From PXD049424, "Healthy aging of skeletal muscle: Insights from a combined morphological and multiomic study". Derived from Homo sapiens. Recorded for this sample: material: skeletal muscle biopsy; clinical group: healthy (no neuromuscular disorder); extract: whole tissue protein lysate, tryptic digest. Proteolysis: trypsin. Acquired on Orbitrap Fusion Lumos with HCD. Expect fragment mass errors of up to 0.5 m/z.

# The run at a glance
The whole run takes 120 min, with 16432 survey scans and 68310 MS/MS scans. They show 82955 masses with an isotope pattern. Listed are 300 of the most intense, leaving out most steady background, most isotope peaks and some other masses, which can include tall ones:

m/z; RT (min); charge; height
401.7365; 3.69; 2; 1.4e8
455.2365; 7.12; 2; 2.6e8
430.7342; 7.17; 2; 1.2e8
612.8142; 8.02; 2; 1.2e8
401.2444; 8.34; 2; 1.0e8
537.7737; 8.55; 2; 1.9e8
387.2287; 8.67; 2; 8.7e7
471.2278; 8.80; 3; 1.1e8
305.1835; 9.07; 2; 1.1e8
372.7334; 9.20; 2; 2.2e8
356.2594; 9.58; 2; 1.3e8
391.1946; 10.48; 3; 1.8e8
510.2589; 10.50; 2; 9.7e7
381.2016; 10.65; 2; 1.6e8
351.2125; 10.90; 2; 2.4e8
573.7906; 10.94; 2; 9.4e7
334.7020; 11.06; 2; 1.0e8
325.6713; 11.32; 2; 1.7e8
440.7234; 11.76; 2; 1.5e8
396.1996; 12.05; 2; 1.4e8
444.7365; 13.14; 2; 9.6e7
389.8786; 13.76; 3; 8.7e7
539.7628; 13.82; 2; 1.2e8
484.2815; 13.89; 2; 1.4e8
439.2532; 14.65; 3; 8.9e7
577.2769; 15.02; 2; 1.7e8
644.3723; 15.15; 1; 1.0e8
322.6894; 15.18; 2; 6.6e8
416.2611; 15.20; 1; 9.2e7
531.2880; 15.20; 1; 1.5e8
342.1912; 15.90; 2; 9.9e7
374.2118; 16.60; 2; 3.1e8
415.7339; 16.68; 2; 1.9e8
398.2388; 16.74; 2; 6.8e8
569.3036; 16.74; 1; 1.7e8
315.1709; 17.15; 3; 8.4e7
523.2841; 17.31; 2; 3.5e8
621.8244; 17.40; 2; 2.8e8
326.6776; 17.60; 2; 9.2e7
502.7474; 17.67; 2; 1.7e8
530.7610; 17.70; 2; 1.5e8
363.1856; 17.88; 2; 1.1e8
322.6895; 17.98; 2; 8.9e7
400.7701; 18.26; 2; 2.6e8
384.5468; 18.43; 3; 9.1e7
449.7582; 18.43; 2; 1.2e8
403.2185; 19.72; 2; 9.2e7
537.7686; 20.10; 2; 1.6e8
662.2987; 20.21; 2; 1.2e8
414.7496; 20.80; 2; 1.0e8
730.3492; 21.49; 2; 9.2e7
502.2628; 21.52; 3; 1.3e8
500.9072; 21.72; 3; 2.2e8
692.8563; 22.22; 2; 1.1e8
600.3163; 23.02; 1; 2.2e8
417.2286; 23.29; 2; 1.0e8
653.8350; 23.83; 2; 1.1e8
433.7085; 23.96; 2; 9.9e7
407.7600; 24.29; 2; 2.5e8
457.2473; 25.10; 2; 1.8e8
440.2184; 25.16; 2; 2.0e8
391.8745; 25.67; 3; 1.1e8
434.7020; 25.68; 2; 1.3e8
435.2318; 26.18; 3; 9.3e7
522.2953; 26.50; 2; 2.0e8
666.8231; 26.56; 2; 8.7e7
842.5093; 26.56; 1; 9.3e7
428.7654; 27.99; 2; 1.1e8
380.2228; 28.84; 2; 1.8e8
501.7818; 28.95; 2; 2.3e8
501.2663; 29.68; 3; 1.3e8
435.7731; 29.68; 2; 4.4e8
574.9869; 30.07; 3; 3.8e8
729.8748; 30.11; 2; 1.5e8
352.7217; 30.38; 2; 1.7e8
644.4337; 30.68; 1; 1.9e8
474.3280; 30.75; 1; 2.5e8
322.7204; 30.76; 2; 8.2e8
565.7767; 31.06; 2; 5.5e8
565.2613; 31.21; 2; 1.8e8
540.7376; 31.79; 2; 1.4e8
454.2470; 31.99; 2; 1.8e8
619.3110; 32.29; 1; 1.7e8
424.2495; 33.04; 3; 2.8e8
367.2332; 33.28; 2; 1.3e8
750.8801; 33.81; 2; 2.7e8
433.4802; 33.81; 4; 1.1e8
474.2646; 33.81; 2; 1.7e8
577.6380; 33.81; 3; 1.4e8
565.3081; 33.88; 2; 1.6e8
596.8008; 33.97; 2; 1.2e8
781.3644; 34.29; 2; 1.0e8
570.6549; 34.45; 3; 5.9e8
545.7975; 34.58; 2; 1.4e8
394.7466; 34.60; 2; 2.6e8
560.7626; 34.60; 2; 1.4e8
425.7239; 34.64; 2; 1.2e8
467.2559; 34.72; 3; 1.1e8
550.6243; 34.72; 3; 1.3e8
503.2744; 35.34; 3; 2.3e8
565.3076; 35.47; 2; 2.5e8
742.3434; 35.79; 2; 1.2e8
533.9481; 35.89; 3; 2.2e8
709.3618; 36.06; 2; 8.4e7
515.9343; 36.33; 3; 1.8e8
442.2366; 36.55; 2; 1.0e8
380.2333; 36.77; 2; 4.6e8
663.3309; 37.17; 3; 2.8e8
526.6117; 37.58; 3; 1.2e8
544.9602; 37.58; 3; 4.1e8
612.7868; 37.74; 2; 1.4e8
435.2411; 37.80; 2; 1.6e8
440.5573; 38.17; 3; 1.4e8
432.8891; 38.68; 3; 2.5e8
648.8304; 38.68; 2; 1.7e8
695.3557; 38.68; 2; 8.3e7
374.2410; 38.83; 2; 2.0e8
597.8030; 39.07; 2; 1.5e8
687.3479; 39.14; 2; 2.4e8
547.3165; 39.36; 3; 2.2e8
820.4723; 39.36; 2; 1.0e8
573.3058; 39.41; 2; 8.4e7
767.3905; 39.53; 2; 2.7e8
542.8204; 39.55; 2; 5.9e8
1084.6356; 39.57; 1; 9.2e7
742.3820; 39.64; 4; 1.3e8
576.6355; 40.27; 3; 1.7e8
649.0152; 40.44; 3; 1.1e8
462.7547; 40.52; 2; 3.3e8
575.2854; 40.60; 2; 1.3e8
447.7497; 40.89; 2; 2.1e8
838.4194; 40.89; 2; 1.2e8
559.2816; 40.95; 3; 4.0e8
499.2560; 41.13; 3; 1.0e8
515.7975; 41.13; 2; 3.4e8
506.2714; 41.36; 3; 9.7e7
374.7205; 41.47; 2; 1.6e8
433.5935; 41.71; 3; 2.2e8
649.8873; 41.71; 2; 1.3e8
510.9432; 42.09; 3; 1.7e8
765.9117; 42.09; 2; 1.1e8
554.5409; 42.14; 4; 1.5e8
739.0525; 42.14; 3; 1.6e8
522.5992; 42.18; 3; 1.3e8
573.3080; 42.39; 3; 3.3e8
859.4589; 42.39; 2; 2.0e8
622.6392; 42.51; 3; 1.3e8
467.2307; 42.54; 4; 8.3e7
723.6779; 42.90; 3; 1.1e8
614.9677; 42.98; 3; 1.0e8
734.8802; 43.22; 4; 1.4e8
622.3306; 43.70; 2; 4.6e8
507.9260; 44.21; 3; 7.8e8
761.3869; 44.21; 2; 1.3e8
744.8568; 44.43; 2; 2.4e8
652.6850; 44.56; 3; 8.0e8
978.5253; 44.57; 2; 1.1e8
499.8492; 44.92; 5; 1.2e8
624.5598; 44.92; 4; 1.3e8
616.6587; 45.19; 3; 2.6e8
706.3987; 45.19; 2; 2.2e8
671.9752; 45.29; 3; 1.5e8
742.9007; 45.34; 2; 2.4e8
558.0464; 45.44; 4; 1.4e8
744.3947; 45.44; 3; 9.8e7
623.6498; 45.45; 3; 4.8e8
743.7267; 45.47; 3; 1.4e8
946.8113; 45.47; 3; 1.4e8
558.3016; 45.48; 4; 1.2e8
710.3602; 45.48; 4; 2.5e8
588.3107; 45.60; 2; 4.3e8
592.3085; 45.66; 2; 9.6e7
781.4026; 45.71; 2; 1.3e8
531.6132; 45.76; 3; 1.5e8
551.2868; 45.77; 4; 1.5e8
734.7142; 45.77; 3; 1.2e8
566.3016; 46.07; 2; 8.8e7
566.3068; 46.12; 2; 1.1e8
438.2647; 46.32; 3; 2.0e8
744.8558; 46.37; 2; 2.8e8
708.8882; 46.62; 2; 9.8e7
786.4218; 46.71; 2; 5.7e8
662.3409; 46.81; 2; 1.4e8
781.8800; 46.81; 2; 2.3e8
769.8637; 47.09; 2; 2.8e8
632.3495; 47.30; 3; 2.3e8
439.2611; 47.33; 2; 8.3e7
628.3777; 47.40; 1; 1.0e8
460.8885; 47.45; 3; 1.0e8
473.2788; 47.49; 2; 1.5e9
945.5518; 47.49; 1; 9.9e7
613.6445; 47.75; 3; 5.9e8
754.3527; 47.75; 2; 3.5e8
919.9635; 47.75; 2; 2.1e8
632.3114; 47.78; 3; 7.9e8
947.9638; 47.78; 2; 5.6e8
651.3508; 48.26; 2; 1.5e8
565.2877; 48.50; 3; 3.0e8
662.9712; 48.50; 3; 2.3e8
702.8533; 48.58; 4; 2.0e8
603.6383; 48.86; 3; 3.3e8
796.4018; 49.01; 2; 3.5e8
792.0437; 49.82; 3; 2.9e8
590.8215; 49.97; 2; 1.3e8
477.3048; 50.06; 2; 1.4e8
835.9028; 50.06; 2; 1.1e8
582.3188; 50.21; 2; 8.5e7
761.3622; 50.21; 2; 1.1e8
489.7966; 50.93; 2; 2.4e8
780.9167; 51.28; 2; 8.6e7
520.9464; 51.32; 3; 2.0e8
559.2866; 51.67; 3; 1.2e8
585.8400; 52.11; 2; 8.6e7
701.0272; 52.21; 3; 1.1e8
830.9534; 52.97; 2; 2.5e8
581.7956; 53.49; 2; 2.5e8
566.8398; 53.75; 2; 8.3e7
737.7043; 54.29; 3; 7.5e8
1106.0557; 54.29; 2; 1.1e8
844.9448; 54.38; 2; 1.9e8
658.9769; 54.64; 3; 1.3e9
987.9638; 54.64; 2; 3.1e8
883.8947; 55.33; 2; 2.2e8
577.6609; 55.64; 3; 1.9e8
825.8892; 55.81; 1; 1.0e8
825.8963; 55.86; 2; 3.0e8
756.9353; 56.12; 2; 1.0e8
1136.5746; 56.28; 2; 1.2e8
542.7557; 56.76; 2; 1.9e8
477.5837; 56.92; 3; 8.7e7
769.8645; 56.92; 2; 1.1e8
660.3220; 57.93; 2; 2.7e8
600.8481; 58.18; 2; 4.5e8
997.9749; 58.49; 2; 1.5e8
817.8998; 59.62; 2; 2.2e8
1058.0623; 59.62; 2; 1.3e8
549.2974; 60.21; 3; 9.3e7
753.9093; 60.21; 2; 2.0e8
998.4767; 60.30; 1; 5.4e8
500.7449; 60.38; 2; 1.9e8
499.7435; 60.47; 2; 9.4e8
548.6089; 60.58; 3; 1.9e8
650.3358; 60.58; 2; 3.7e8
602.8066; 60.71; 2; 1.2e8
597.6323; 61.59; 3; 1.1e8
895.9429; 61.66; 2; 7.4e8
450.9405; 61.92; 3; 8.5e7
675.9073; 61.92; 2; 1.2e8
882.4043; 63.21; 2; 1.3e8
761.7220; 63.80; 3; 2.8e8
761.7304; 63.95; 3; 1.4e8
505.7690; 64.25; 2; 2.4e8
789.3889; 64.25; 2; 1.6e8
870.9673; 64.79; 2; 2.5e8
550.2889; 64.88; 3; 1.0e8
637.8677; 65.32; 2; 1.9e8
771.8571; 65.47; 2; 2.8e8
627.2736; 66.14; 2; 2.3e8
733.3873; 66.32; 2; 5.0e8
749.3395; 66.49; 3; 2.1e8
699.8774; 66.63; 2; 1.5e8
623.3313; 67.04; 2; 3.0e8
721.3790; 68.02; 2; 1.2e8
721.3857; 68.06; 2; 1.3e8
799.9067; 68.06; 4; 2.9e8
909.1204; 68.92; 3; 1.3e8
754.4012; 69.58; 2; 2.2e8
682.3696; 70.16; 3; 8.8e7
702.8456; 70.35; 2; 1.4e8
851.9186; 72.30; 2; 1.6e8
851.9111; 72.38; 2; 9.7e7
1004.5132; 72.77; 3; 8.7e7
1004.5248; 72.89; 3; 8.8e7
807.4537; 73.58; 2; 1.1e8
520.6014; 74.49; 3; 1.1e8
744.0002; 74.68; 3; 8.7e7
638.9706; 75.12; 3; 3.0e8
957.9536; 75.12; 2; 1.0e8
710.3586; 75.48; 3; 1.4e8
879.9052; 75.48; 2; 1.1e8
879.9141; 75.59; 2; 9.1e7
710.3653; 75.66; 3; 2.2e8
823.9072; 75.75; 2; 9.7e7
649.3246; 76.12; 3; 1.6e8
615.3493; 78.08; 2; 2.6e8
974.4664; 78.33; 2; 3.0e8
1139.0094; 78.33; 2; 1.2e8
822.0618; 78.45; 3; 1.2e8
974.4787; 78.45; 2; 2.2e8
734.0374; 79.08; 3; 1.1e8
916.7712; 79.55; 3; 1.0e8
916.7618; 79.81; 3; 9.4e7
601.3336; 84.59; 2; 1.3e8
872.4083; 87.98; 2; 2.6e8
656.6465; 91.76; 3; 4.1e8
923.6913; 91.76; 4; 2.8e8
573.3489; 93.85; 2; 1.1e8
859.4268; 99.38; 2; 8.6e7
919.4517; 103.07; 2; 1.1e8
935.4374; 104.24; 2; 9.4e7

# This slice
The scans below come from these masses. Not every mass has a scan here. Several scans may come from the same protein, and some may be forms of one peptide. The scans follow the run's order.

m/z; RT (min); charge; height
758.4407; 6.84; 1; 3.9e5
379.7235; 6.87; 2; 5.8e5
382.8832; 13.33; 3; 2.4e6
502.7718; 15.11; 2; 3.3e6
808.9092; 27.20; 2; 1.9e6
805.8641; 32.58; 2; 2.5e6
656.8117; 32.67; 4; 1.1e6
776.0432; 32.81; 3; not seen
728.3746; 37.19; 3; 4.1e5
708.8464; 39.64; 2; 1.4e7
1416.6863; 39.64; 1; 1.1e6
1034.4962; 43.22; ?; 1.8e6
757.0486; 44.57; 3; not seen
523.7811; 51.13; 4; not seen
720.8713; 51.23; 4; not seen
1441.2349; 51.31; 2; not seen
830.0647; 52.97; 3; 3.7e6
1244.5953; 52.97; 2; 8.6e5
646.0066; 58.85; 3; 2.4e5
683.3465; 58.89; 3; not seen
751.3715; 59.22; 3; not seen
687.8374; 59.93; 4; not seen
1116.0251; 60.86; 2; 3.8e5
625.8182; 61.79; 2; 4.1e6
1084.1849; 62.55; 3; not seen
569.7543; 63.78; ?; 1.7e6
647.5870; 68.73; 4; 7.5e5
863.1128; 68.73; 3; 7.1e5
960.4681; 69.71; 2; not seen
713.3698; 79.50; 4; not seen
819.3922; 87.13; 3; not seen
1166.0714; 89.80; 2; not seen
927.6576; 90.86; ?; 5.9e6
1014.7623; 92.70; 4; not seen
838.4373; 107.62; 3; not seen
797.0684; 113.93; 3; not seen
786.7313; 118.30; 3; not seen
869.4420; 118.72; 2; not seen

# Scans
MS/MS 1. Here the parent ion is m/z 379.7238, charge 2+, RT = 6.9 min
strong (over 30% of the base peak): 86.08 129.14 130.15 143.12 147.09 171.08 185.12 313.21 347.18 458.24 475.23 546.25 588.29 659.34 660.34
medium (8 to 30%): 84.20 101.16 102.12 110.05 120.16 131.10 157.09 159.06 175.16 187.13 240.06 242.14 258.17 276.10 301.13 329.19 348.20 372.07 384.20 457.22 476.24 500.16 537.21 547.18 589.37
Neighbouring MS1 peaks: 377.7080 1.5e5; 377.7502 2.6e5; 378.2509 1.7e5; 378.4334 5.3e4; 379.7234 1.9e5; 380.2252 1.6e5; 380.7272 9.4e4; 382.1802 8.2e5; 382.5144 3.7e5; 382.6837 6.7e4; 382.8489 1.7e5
What each peak is:
86.08 L/I immonium
129.14 y1-H2O
143.12 a2
147.09 y1
171.08 b2
276.10 y2
329.19 y3-H2O
347.18 y3
384.20 a4
457.22 y4-H2O
475.23 y4
476.24 y4 iso1
588.29 y5
589.37 y5 iso1
659.34 y6
660.34 y6 iso1
Candidate: VALQAEK
Conf.: firm
Alternatives: none found
From: Pterin-4-alpha-carbinolamine dehydratase (PCBD1, P61457) (or a close relative)

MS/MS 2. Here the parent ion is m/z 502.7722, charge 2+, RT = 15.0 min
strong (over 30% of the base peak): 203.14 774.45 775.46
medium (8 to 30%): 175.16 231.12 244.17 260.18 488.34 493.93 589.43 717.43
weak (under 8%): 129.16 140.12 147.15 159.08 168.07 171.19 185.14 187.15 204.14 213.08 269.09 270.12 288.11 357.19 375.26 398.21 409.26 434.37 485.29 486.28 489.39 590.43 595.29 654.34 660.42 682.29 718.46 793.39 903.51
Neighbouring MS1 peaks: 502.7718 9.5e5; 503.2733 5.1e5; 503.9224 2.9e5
What each peak is:
175.16 y1
203.14 a2
213.08 b2-H2O
231.12 b2
260.18 a3
270.12 b3-H2O
288.11 b3
357.19 y3-H2O
375.26 y3
398.21 b5-H2O
488.34 y4
489.39 y4 iso1
493.93 p-H2O++
589.43 y5
590.43 y5 iso1
660.42 y6
717.43 y7
718.46 y7 iso1
774.45 y8
775.46 y8 iso1
903.51 y9
Candidate: TEGGATLTVR
Conf.: firm
Alternatives: none found
From: Myosin-8 (MYH8, P13535)

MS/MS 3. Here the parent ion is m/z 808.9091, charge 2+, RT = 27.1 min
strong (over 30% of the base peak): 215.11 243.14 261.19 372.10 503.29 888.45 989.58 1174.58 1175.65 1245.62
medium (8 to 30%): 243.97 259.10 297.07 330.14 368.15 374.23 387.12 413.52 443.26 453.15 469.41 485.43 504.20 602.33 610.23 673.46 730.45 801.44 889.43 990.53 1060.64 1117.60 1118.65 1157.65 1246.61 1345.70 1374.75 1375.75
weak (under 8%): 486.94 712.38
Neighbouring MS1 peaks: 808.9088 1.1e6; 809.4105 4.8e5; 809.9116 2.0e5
What each peak is:
215.11 a2
243.14 b2
261.19 y2
372.10 b3
374.23 y3
443.26 b4
503.29 y4
504.20 y4 iso1
602.33 y5
610.23 b7-H2O
712.38 y6-H2O
730.45 y6
801.44 y7
888.45 y8
889.43 y8 iso1
989.58 y9
990.53 y9 iso1
1060.64 y10
1117.60 y11
1118.65 y11 iso1
1157.65 y12-NH3
1174.58 y12
1175.65 y12 iso1
1245.62 y13
1246.61 y13 iso1
1374.75 y14
1375.75 y14 iso1
Candidate: LEEAGGATSAQVELNK
Conf.: firm
Alternatives: none found
From: Myosin-8 (MYH8, P13535)

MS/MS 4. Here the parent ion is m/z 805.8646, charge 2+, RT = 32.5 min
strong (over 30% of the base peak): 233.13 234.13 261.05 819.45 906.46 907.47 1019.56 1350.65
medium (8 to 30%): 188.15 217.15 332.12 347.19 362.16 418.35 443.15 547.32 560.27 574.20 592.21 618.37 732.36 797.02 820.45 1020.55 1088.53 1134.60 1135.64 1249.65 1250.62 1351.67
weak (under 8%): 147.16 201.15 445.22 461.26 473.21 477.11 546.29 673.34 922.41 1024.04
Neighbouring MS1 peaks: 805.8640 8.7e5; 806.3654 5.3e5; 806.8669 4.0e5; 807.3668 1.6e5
What each peak is:
147.16 y1
217.15 y2-NH3
233.13 a2
261.05 b2
347.19 y3
362.16 b3
418.35 y4
477.11 b4
547.32 y5
574.20 b5-H2O
592.21 b5
618.37 y6
732.36 y7
797.02 p-H2O++
819.45 y8
820.45 y8 iso1
906.46 y9
907.47 y9 iso1
1019.56 y10
1020.55 y10 iso1
1134.60 y11
1135.64 y11 iso1
1249.65 y12
1250.62 y12 iso1
1350.65 y13
1351.67 y13 iso1
Candidate: METDDLSSNAEAISK
Conf.: firm
Alternatives: none found
From: Myosin-8 (MYH8, P13535)

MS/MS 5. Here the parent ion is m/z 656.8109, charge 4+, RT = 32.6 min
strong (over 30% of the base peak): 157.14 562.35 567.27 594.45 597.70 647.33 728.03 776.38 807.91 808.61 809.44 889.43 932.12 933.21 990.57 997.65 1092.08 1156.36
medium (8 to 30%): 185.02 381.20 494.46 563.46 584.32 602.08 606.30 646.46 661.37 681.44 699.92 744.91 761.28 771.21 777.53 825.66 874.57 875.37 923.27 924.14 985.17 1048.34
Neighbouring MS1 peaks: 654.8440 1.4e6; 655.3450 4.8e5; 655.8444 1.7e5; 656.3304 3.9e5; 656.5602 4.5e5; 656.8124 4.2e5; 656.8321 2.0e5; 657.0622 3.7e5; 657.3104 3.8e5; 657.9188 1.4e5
What each peak is:
157.14 a2
185.02 b2
381.20 y6++ or b7++
646.46 y5
728.03 y18+++
761.28 b7 or y6
771.21 y19+++
874.57 y7
923.27 b16-H2O++ or y15-H2O++
932.12 y15++ or b16++
997.65 y16++
1048.34 y17++
1156.36 y19++
Candidate: LAQESTMDMENDKQQLDEKLEK via the M+1 peak
Conf.: tentative
Alternatives: LAQESTMDMEN(deam)DKQQLDEKLEK [speculative]; LAQESTMDMENDKQQ(deam)LDEKLEK [speculative]; LAQESTMDMENDKQ(deam)QLDEKLEK [speculative]
From: Myosin-8 (MYH8, P13535)

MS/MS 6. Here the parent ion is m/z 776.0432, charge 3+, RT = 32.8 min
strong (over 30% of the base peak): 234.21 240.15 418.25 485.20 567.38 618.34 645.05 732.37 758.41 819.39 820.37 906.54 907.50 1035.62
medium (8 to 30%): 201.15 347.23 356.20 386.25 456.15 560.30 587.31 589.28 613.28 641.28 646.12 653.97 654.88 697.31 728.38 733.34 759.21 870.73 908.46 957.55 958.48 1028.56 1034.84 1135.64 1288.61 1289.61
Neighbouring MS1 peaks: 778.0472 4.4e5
What each peak is:
234.21 y2
240.15 b2-H2O
347.23 y3
418.25 y4
456.15 b4-H2O
587.31 b5
618.34 y6
653.97 b11++
697.31 b6-H2O
732.37 y7
733.34 y7 iso1
819.39 y8
906.54 y9
907.50 y9 iso1
957.55 b8-H2O
958.48 b8-NH3
1034.84 y19++
1288.61 b11-H2O
Candidate: EKSELKMETDDLSSNAEAISK via the M+1 peak
Conf.: good
Alternatives: none found
From: Myosin-8 (MYH8, P13535)

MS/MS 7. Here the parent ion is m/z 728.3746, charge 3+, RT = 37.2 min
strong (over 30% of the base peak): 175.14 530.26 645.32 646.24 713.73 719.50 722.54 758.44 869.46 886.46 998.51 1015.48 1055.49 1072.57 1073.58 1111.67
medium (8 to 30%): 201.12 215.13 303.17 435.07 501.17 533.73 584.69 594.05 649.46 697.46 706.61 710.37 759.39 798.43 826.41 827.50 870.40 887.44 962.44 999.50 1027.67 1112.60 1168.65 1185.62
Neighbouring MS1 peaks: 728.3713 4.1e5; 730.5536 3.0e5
What each peak is:
175.14 y1
303.17 y2
530.26 y4
645.32 y5
646.24 y5 iso1
649.46 b12++ or b6-H2O
713.73 b13++
722.54 p-H2O+++
758.44 y6
759.39 y6 iso1
798.43 b7
827.50 b15++
869.46 b8
870.40 b8 iso1
886.46 y7
887.44 y7 iso1
998.51 b9
999.50 b9 iso1
1015.48 y8
1072.57 y9
1073.58 y9 iso1
1111.67 b10
1112.60 b10 iso1
1168.65 b11
1185.62 y10
Candidate: KKHADSMAELGEQIDNLQR
Conf.: good
Alternatives: none found
From: Myosin-8 (MYH8, P13535)

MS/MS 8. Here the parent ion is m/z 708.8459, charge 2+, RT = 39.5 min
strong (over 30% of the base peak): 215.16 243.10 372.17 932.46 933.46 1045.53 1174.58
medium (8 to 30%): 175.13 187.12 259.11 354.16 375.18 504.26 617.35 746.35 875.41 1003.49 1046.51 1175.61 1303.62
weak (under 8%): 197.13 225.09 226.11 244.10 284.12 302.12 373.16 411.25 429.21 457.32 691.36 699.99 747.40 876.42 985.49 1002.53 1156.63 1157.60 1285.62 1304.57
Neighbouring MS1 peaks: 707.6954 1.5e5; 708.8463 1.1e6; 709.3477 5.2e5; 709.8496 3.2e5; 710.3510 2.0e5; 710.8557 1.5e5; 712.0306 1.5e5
What each peak is:
175.13 y1
215.16 a2
225.09 b2-H2O
243.10 b2
354.16 b3-H2O
372.17 b3
373.16 b3 iso1
375.18 y3
429.21 y7-H2O++
457.32 a4
504.26 y4
617.35 y5
699.99 p-H2O++
746.35 y6
747.40 y6 iso1
875.41 y7
876.42 y7 iso1
932.46 y8
933.46 y8 iso1
1045.53 y9
1046.51 y9 iso1
1156.63 y10-H2O
1174.58 y10
1175.61 y10 iso1
1285.62 y11-H2O
1303.62 y11
1304.57 y11 iso1
Candidate: IEELGEEIEAER
Conf.: firm
Alternatives: none found
From: Myosin-8 (MYH8, P13535)

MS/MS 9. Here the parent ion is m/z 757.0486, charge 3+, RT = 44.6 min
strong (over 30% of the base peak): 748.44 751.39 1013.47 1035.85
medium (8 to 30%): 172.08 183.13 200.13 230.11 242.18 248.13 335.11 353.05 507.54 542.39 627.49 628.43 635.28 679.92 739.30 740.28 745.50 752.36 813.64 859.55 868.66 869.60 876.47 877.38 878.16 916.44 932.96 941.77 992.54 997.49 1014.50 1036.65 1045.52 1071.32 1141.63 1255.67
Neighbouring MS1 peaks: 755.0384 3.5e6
What each peak is:
172.08 a2
183.13 b2-NH3
200.13 b2
230.11 y2-H2O
248.13 y2
635.28 y5
739.30 b7-H2O
748.44 y6
751.39 p-H2O+++
813.64 y13++
868.66 y14-H2O++
876.47 y7
941.77 y15++
997.49 b9-H2O
1013.47 y8
1014.50 y8 iso1
1035.85 y17++
1071.32 y18++
1141.63 y9
Candidate: QASTQQIEELKHQLEEETK
Conf.: firm
Alternatives: none found
From: Myosin-8 (MYH8, P13535)

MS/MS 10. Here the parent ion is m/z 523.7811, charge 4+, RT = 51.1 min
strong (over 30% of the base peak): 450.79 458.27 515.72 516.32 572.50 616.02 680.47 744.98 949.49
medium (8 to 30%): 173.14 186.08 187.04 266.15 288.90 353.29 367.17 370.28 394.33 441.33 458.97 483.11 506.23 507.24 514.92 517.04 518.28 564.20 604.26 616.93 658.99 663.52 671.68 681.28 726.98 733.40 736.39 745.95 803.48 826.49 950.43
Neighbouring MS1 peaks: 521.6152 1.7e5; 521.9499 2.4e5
What each peak is:
367.17 b6++
394.33 y6++
441.33 b4
458.27 y7++
515.72 y8++
572.50 y9++
604.26 b5
616.02 y10++
680.47 y11++
733.40 b6
744.98 y12++
826.49 y13++
949.49 b8
950.43 b8 iso1
Candidate: VKNVYEESLDQLETLRR
Conf.: firm
Alternatives: none found
From: Myosin-8 (MYH8, P13535)

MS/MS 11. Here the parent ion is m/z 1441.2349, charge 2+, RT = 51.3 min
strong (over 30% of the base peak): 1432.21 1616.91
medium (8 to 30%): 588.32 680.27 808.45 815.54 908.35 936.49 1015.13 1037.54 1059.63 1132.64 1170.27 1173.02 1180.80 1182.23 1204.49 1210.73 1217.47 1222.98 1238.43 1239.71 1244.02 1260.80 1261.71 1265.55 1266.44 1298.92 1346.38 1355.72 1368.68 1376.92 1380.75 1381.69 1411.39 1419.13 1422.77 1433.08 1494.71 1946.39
What each peak is:
588.32 y5
680.27 b6
808.45 b7
815.54 y7
908.35 a8
936.49 b8
1037.54 b9
1059.63 y9
1132.64 b10-H2O
1260.80 b22++
1265.55 b11
1380.75 b12
1381.69 b12 iso1
1432.21 p-H2O++
Candidate: ALQETHQQTLDDLQAEEDKVNILTK via the M+1 peak
Conf.: fair
Alternatives: ALQETHQQTLDDLQ(deam)AEEDKVNILTK [speculative]
The extra dalton could be deamidation or an isotope peak.
From: Myosin-8 (MYH8, P13535)

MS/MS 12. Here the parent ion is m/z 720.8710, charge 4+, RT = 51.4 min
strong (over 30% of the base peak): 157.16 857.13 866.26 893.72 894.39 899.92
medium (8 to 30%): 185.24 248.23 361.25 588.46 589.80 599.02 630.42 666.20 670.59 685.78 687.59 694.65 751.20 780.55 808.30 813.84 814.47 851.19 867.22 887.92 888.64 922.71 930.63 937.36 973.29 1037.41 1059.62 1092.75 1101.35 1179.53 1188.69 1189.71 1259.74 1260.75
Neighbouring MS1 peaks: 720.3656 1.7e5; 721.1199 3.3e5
What each peak is:
157.16 a2
185.24 b2
248.23 y2
361.25 y3
588.46 y5
630.42 y11++
687.59 y6
694.65 y12++
751.20 y13++
813.84 y21+++
857.13 y22+++ or y15-H2O++
866.26 y15++
899.92 y23+++
922.71 y16++
930.63 y8
937.36 y24+++
973.29 y17++
1037.41 y18++ or b9
1059.62 y9
1101.35 y19++
1188.69 y10
1189.71 y10 iso1
1259.74 y11
Candidate: ALQETHQQTLDDLQAEEDKVNILTK
Conf.: firm
Alternatives: none found
From: Myosin-8 (MYH8, P13535)

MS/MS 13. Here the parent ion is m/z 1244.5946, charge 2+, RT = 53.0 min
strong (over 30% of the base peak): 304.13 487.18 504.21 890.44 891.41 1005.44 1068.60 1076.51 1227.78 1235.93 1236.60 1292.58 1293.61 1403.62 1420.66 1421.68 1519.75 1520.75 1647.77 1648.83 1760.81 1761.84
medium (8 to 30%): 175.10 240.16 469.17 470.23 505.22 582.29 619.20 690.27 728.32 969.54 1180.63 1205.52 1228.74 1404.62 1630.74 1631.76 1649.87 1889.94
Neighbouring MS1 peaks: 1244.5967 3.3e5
What each peak is:
175.10 y1
240.16 b2-H2O
304.13 y2
469.17 b4-H2O
487.18 b4
504.21 y4
505.22 y4 iso1
582.29 b5-H2O
619.20 y5
690.27 y6
728.32 b6
890.44 y8
891.41 y8 iso1
969.54 b8
1005.44 y9
1068.60 b9
1076.51 y10
1205.52 y11
1235.93 p-H2O++
1292.58 y12
1293.61 y12 iso1
1403.62 y13-NH3
1404.62 y13-NH3 iso1
1420.66 y13
1421.68 y13 iso1
1519.75 y14
1520.75 y14 iso1
1630.74 y15-NH3
1631.76 y15-NH3 iso1
1647.77 y15
1648.83 y15 iso1
1760.81 y16
1761.84 y16 iso1
Candidate: EKNDLQLQVQSEADSLADAEER
Conf.: firm
Alternatives: none found
From: Myosin-8 (MYH8, P13535)

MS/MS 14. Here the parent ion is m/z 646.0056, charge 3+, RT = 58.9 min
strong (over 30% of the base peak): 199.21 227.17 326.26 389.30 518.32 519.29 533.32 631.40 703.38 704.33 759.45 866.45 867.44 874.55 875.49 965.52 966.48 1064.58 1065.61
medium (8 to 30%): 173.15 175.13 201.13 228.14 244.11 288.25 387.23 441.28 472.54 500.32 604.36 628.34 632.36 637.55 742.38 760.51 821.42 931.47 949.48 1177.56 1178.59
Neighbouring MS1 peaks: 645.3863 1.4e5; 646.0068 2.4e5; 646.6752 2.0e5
Against scan 10, this peptide measures about 156.10 Da lighter. Recurring here: that scan's b4, b5 and b8.
What each peak is:
175.13 y1
288.25 y2
389.30 y3
441.28 b4
500.32 y4-H2O
518.32 y4
519.29 y4 iso1
604.36 b5
631.40 y5
632.36 y5 iso1
742.38 y6-NH3
759.45 y6
874.55 y7
875.49 y7 iso1
931.47 b8-H2O
949.48 b8
1177.56 b10
Candidate: VKNVYEESLDQLETLR
Conf.: firm
Alternatives: none found
From: Myosin-8 (MYH8, P13535)

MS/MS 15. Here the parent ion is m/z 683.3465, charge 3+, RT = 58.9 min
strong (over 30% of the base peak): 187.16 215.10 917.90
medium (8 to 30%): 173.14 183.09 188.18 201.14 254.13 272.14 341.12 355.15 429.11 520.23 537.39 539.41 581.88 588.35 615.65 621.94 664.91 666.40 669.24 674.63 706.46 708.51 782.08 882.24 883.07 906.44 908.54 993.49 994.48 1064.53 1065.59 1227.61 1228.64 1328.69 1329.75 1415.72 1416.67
What each peak is:
187.16 a2
215.10 b2
355.15 b4-H2O
520.23 y5
588.35 y17+++
664.91 y13++
706.46 y7
708.51 y14++
782.08 y15++
882.24 y17++
906.44 y9
908.54 y18-H2O++
917.90 y18++
993.49 y10
994.48 y10 iso1
1064.53 y11
1065.59 y11 iso1
1227.61 y12
1228.64 y12 iso1
1328.69 y13
1329.75 y13 iso1
1415.72 y14
1416.67 y14 iso1
Candidate: TLASLFSTYASAEADSSAKK
Conf.: firm
Alternatives: none found
From: Myosin-8 (MYH8, P13535)

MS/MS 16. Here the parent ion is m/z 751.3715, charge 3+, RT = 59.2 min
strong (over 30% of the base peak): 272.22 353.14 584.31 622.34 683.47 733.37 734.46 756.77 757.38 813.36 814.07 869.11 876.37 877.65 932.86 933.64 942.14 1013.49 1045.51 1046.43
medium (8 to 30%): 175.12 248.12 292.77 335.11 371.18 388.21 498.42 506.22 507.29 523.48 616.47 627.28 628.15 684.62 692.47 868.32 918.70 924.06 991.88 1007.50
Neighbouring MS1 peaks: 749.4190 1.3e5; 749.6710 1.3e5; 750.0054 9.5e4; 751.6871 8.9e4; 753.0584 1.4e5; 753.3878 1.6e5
Against scan 9, this peptide measures about 17.03 Da lighter. Shared peaks include that scan's y2, y7, y8 and y13++.
What each peak is:
248.12 y2
353.14 b4-H2O
371.18 b4
506.22 y4
627.28 b6
692.47 y11++
756.77 y12++
813.36 y13++
876.37 y7
877.65 y14++
991.88 y16++
1013.49 y8
Candidate: (pyro)-QASTQQIEELKHQLEEETK
Conf.: firm
Alternatives: none found
From: Myosin-8 (MYH8, P13535)

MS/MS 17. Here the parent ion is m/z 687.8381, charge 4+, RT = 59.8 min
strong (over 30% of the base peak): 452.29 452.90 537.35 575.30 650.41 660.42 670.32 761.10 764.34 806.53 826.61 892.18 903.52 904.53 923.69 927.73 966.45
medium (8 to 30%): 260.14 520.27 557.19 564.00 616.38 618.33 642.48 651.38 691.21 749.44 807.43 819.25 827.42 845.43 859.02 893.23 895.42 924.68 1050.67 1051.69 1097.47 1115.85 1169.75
What each peak is:
260.14 y2
452.29 y8++
520.27 b4
537.35 y4
650.41 y5
651.38 y5 iso1
749.44 y6
761.10 y13++
764.34 b6
806.53 y7
807.43 y7 iso1
826.61 y14++
859.02 b14++
892.18 y15++
895.42 b7
903.52 y8
904.53 y8 iso1
923.69 b15++
927.73 y16++
966.45 b8
1050.67 y18++
1097.47 b9
1169.75 y10
Candidate: YDKIEDMAMMTHLHEPGVLYNLK
Conf.: firm
Alternatives: none found
From: Myosin-8 (MYH8, P13535)

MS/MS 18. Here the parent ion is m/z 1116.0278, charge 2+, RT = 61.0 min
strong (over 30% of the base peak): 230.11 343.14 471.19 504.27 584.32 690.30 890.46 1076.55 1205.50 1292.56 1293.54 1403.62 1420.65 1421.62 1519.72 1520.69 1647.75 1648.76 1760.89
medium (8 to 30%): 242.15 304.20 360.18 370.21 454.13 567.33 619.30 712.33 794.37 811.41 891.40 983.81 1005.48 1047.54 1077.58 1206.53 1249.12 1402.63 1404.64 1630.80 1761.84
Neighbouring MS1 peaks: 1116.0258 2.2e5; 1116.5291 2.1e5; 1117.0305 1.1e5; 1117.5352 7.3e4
Compared with scan 13, this peptide measures about 257.13 Da lighter. Shared peaks include that scan's y9, y10, y11, y12, y13, y14, y15 and y16. Moved by the same mass: that scan's b4 to 230.11 (b2 here), b6 to 471.19 (b4 here), b8 to 712.33 (b6 here), b9 to 811.41 (b7 here).
What each peak is:
230.11 b2
304.20 y2
343.14 b3
454.13 b4-NH3
471.19 b4
504.27 y4
567.33 b5-NH3
584.32 b5
619.30 y5
690.30 y6
712.33 b6
794.37 b7-NH3
811.41 b7
890.46 y8
891.40 y8 iso1
1005.48 y9
1076.55 y10
1077.58 y10 iso1
1205.50 y11
1206.53 y11 iso1
1292.56 y12
1293.54 y12 iso1
1402.63 y13-H2O
1403.62 y13-NH3
1404.64 y13-NH3 iso1
1420.65 y13
1421.62 y13 iso1
1519.72 y14
1520.69 y14 iso1
1630.80 y15-NH3
1647.75 y15
1648.76 y15 iso1
1760.89 y16
1761.84 y16 iso1
Candidate: NDLQLQVQSEADSLADAEER
Conf.: firm
Alternatives: none found
From: Myosin-8 (MYH8, P13535)

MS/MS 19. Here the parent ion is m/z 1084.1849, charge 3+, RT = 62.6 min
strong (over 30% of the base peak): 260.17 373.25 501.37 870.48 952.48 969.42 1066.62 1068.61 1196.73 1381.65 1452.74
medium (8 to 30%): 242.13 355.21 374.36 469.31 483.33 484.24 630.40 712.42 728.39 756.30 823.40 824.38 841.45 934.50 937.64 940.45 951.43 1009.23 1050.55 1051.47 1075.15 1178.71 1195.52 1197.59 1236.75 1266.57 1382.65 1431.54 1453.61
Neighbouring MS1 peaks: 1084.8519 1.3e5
What each peak is:
260.17 y2
355.21 b3-NH3 or y3-H2O
373.25 y3
374.36 y3 iso1
469.31 y7++ or b4-H2O
483.33 y4-H2O
484.24 y4-NH3
501.37 y4
630.40 y5
728.39 b6
823.40 b7-H2O
841.45 b7
937.64 y7
951.43 b8-H2O
952.48 b8-NH3
969.42 b8
1050.55 b9-H2O
1066.62 y8
1068.61 b9
1178.71 b10-H2O
1195.52 y9
1196.73 b10
1197.59 b10 iso1
1266.57 y10
1381.65 y11
1452.74 y12
1453.61 y12 iso1
Candidate: EKNDLQLQVQSEADSLADAEERC[+47.9847]EQLIK
Conf.: speculative
Alternatives: none found
From: Myosin-8 (MYH8, P13535), if the peptide is right

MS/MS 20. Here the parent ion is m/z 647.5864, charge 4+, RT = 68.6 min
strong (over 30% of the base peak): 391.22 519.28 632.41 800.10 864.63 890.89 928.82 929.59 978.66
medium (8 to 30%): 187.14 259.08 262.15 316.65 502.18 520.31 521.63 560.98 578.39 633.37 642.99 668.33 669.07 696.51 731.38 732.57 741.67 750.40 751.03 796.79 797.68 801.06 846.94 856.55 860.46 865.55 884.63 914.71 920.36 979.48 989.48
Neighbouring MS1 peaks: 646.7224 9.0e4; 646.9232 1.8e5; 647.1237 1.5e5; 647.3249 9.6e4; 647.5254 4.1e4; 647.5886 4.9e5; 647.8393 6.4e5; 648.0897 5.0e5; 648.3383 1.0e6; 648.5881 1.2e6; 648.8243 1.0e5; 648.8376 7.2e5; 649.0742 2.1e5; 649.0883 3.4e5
What each peak is:
262.15 y2
316.65 y5++
391.22 y3
519.28 y4
520.31 y4 iso1
578.39 b10++
632.41 y5
633.37 y5 iso1
731.38 y6
732.57 y6 iso1
750.40 b13++
800.10 b14++
860.46 y7
864.63 b15++
928.82 b16++
978.66 b17++
989.48 y8
Candidate: KKLENDVSQLQSEVEEVIQESR
Conf.: firm
Alternatives: none found
From: Myosin-8 (MYH8, P13535)

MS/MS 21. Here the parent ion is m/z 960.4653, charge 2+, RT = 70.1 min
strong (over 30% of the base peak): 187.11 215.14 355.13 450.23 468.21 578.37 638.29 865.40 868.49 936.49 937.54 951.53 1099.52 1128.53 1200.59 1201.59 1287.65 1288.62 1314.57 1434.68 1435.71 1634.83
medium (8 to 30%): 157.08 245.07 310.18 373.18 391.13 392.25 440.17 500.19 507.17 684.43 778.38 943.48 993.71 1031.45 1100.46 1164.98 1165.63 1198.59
Against scan 15, this peptide measures about 128.10 Da lighter. The peaks in common include scan 15's b2. Moved by the same mass: scan 15's y5 to 392.25 (y4 here), y7 to 578.37 (y6 here), y9 to 778.38 (y8 here), y10 to 865.40 (y9 here), y11 to 936.49 (y10 here).
What each peak is:
187.11 a2
215.14 b2
373.18 b4
392.25 y4
507.17 y5
578.37 y6
778.38 y8
865.40 y9
936.49 y10
937.54 y10 iso1
951.53 p-H2O++
1099.52 y11
1100.46 y11 iso1
1200.59 y12
1201.59 y12 iso1
1287.65 y13
1288.62 y13 iso1
1434.68 y14
1435.71 y14 iso1
1634.83 y16
Candidate: TLASLFSTYASAEADSSAK
Conf.: firm
Alternatives: none found
From: Myosin-8 (MYH8, P13535)

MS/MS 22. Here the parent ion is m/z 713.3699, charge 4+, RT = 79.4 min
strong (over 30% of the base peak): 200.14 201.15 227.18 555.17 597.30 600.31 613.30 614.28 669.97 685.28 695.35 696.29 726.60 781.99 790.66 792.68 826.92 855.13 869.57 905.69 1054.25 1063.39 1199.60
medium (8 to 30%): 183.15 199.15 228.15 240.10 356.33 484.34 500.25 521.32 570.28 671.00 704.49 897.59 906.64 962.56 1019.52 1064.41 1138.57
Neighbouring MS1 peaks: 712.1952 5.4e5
What each peak is:
200.14 a2
356.33 b3
484.34 b4
500.25 y4-H2O
521.32 b9++ or y14-H2O+++
570.28 y10++ or y15+++
613.30 b5
669.97 y12++
726.60 y13++
790.66 y14++
792.68 b14++
855.13 y15++
905.69 y16++
1019.52 y18++
1063.39 y19++
1138.57 y10
Candidate: NLQQEISDLTEQIAEGGKQIHELEK
Conf.: good
Alternatives: none found
From: Myosin-8 (MYH8, P13535)

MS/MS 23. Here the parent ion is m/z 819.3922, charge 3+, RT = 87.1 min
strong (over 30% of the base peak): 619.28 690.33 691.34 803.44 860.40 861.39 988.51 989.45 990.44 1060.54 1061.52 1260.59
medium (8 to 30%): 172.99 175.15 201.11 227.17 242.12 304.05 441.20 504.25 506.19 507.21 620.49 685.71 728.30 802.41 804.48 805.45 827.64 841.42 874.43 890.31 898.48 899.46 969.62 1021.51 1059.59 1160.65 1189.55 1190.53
What each peak is:
175.15 y1
304.05 y2
506.19 y4
619.28 y5
690.33 y6
691.34 y6 iso1
803.44 y7
804.48 y7 iso1
805.45 b7
827.64 b15++
874.43 y8
890.31 b8-H2O
988.51 y9
1021.51 b9
1059.59 y10
1160.65 y11
Candidate: EGMTKEECLQFTANALALAMER
Conf.: good
Alternatives: none found
From: Proteasome subunit beta type-6 (PSMB6, P28072)

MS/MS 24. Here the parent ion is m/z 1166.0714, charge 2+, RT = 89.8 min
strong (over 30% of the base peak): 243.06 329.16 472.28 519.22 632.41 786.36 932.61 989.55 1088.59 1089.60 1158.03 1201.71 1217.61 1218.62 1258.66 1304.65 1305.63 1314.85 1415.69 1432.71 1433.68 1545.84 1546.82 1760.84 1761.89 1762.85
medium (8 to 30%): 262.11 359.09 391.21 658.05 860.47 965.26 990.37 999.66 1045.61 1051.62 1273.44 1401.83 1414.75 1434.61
Against scan 20, the neutral mass is about 256.19 Da lighter. Recurring here: that scan's y2, y3, y4, y5, y7 and y8.
What each peak is:
243.06 b2
262.11 y2
329.16 a3
391.21 y3
472.28 b4
519.22 y4
632.41 y5
786.36 b7
860.47 y7
989.55 y8
990.37 y8 iso1
999.66 a9
1088.59 y9
1158.03 p-NH3++
1217.61 y10
1218.62 y10 iso1
1304.65 y11
1305.63 y11 iso1
1414.75 y12-H2O
1415.69 y12-NH3
1432.71 y12
1433.68 y12 iso1
1545.84 y13
1546.82 y13 iso1
1760.84 y15
1761.89 y15 iso1
Candidate: LENDVSQLQSEVEEVIQESR
Conf.: firm
Alternatives: none found
From: Myosin-8 (MYH8, P13535)

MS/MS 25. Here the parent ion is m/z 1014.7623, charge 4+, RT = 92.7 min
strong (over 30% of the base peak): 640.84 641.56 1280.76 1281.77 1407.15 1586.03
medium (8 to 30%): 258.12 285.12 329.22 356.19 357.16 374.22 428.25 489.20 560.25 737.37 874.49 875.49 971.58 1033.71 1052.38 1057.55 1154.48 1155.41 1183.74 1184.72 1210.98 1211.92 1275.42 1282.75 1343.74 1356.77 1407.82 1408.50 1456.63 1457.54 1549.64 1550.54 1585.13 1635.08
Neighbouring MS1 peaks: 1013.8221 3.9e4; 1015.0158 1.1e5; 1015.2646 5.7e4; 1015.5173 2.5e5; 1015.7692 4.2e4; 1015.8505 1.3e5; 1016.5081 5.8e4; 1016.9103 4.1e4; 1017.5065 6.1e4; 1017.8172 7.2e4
What each peak is:
285.12 b4-H2O
356.19 b5-H2O
374.22 b5
489.20 b6
640.84 y12++
737.37 y7
874.49 y8
875.49 y8 iso1
971.58 y26+++
1052.38 y19++
1057.55 b12-NH3
1154.48 y21++
1183.74 y11
1210.98 y22++ or b24++
1280.76 y12
1281.77 y12 iso1
1407.15 y25++
1456.63 y26++
1549.64 y28++
1585.13 y29++
Candidate: SGSAADTQAVADAVTYQLGFHSIELNEPPLVHTAASLFK
Conf.: good
Alternatives: none found
From: Proteasome subunit beta type-6 (PSMB6, P28072)

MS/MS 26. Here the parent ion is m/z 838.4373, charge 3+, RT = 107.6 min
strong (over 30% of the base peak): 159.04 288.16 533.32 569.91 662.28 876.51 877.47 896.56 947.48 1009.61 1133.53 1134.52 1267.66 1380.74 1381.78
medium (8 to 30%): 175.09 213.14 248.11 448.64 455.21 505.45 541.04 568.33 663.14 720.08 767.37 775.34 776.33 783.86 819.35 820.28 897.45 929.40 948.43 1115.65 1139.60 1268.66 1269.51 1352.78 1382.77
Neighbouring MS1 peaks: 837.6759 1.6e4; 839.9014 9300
What each peak is:
159.04 W immonium
175.09 y1
448.64 b8++
455.21 b4
505.45 b9++
533.32 y4
568.33 b5
569.91 b10++
662.28 y5
663.14 y5 iso1
767.37 b7
775.34 y6
776.33 y6 iso1
783.86 b13++
819.35 b14++
876.51 y7
877.47 y7 iso1
896.56 b8
897.45 b8 iso1
929.40 y8-H2O
947.48 y8
948.43 y8 iso1
1009.61 b9
1133.53 y9
1134.52 y9 iso1
1267.66 b11
1268.66 b11 iso1
1352.78 a12
1380.74 b12
1381.78 b12 iso1
Candidate: RANLLQAEIEELWATLEQTER
Conf.: firm
Alternatives: none found
From: Myosin-8 (MYH8, P13535)

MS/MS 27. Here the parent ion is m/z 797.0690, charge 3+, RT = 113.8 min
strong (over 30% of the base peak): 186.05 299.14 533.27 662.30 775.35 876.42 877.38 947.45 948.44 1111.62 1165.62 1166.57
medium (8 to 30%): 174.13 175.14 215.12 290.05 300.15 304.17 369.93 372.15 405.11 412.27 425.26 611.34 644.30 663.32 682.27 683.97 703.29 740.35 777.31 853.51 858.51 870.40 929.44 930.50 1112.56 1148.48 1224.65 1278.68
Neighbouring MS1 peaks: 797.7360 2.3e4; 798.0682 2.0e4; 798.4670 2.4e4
Against scan 26, this peptide measures about 124.10 Da lighter. Recurring here: that scan's y1, y4, y5, y6, y7 and y8.
What each peak is:
175.14 y1
186.05 b2
299.14 b3
304.17 y2
405.11 y3
412.27 b4
533.27 y4
611.34 b6
644.30 y5-H2O
662.30 y5
663.32 y5 iso1
740.35 b7
775.35 y6
853.51 b8
858.51 y7-H2O
876.42 y7
877.38 y7 iso1
929.44 y8-H2O or b16++
947.45 y8
948.44 y8 iso1
1111.62 b10
1112.56 b10 iso1
1148.48 y9-NH3
1165.62 y9
1166.57 y9 iso1
1224.65 b11
1278.68 y10
Candidate: ANLLQAEIEELW(diox)ATLEQTER
Conf.: good
Alternatives: none found
From: Myosin-8 (MYH8, P13535)

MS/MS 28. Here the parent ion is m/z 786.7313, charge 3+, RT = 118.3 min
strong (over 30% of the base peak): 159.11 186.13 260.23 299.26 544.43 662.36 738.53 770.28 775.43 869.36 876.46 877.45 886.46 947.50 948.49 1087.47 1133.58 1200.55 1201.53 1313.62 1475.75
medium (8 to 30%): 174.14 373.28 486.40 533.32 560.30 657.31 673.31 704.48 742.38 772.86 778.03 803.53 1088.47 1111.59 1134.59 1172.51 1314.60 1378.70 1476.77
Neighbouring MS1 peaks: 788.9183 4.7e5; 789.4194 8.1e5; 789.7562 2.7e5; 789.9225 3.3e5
What each peak is:
159.11 W immonium
186.13 b2
299.26 b3
533.32 y4
662.36 y5
775.43 y6
876.46 y7
877.45 y7 iso1
947.50 y8
948.49 y8 iso1
1087.47 y18++
1133.58 y9
1134.59 y9 iso1
Candidate: ANLLQ(deam)AEIEELWATLEQTER
Conf.: tentative
Alternatives: ANLLQAEIEELWATLEQTER via the M+1 peak [speculative]
From: Myosin-8 (MYH8, P13535), if the peptide is right

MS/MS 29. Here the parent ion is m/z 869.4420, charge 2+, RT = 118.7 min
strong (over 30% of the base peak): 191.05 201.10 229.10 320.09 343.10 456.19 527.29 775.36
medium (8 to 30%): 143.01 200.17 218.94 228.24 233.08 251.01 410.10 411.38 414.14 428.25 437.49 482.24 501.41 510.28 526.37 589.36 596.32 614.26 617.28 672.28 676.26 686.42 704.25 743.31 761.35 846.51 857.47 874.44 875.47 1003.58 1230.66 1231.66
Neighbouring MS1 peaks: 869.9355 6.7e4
What each peak is:
201.10 a2
229.10 b2
233.08 y2-H2O
251.01 y2
320.09 y3-H2O
343.10 b3
428.25 a4
456.19 b4
510.28 b5-NH3
527.29 b5
589.36 y6-H2O
596.32 b6-H2O
614.26 b6
743.31 b7-H2O
761.35 b7
857.47 b8-NH3
874.44 b8
1003.58 b9
1230.66 b11
1231.66 b11 iso1
Candidate: DINLASFIEQVAVSMT
Conf.: firm
Alternatives: none found
From: Pterin-4-alpha-carbinolamine dehydratase (PCBD1, P61457)

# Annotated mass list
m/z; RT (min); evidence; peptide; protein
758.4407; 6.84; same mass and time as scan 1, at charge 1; VALQAEK; PCBD1 (or a close relative)
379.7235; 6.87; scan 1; VALQAEK; PCBD1 (or a close relative)
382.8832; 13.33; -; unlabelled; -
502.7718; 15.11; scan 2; TEGGATLTVR; MYH8
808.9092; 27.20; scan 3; LEEAGGATSAQVELNK; MYH8
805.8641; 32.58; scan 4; METDDLSSNAEAISK; MYH8
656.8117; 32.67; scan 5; LAQESTMDMENDKQQLDEKLEK via the M+1 peak (modification uncertain); MYH8
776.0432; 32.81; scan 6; EKSELKMETDDLSSNAEAISK via the M+1 peak; MYH8
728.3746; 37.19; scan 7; KKHADSMAELGEQIDNLQR; MYH8
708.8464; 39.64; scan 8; IEELGEEIEAER; MYH8
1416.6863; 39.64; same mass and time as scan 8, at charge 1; IEELGEEIEAER; MYH8
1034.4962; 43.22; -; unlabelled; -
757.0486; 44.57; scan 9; QASTQQIEELKHQLEEETK; MYH8
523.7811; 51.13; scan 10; VKNVYEESLDQLETLRR; MYH8
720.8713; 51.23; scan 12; ALQETHQQTLDDLQAEEDKVNILTK; MYH8
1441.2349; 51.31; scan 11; ALQETHQQTLDDLQAEEDKVNILTK via the M+1 peak (uncertain); MYH8
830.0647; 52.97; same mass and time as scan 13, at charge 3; EKNDLQLQVQSEADSLADAEER; MYH8
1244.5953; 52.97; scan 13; EKNDLQLQVQSEADSLADAEER; MYH8
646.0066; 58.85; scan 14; VKNVYEESLDQLETLR; MYH8
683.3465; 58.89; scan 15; TLASLFSTYASAEADSSAKK; MYH8
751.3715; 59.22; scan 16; (pyro)-QASTQQIEELKHQLEEETK; MYH8
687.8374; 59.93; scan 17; YDKIEDMAMMTHLHEPGVLYNLK; MYH8
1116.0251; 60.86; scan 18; NDLQLQVQSEADSLADAEER; MYH8
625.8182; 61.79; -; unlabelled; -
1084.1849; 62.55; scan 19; EKNDLQLQVQSEADSLADAEERC[+47.9847]EQLIK (only a guess); MYH8, if the peptide is right
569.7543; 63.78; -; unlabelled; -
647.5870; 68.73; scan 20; KKLENDVSQLQSEVEEVIQESR; MYH8
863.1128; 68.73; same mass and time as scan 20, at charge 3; KKLENDVSQLQSEVEEVIQESR; MYH8
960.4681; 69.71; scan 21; TLASLFSTYASAEADSSAK; MYH8
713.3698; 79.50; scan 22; NLQQEISDLTEQIAEGGKQIHELEK; MYH8
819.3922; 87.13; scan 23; EGMTKEECLQFTANALALAMER; PSMB6
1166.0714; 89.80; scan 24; LENDVSQLQSEVEEVIQESR; MYH8
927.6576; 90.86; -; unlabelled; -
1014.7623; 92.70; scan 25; SGSAADTQAVADAVTYQLGFHSIELNEPPLVHTAASLFK; PSMB6
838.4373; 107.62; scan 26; RANLLQAEIEELWATLEQTER; MYH8
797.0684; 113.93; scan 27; ANLLQAEIEELW(diox)ATLEQTER; MYH8
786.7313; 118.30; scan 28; ANLLQ(deam)AEIEELWATLEQTER (only a guess); MYH8, if the peptide is right
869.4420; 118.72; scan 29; DINLASFIEQVAVSMT; PCBD1

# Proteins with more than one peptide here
- Scans 1 and 29: 2 peptides of Pterin-4-alpha-carbinolamine dehydratase (PCBD1, P61457). These scans cover residues 53-59 and 89-104 of its 104 residues. 1 of the peptides could also come from a close relative.
- Scans 2, 3, 4, 5, 6, 7, 8, 9, 10, 11, 12, 13, 14, 15, 16, 17, 18, 20, 21, 22, 24, 26 and 27: 21 peptides of Myosin-8 (MYH8, P13535). These scans cover residues 66-75, 87-109, 619-638, 886-907, 1001-1025, 1064-1085, 1118-1129, 1153-1168, 1197-1215, 1223-1243, 1309-1327, 1487-1503, 1507-1531, 1680-1700 and 1731-1752 of its 1937 residues. Scans 19 and 28 may belong here too.
- Scans 23 and 25: 2 peptides of Proteasome subunit beta type-6 (PSMB6, P28072). These scans cover residues 80-118 and 179-200 of its 239 residues.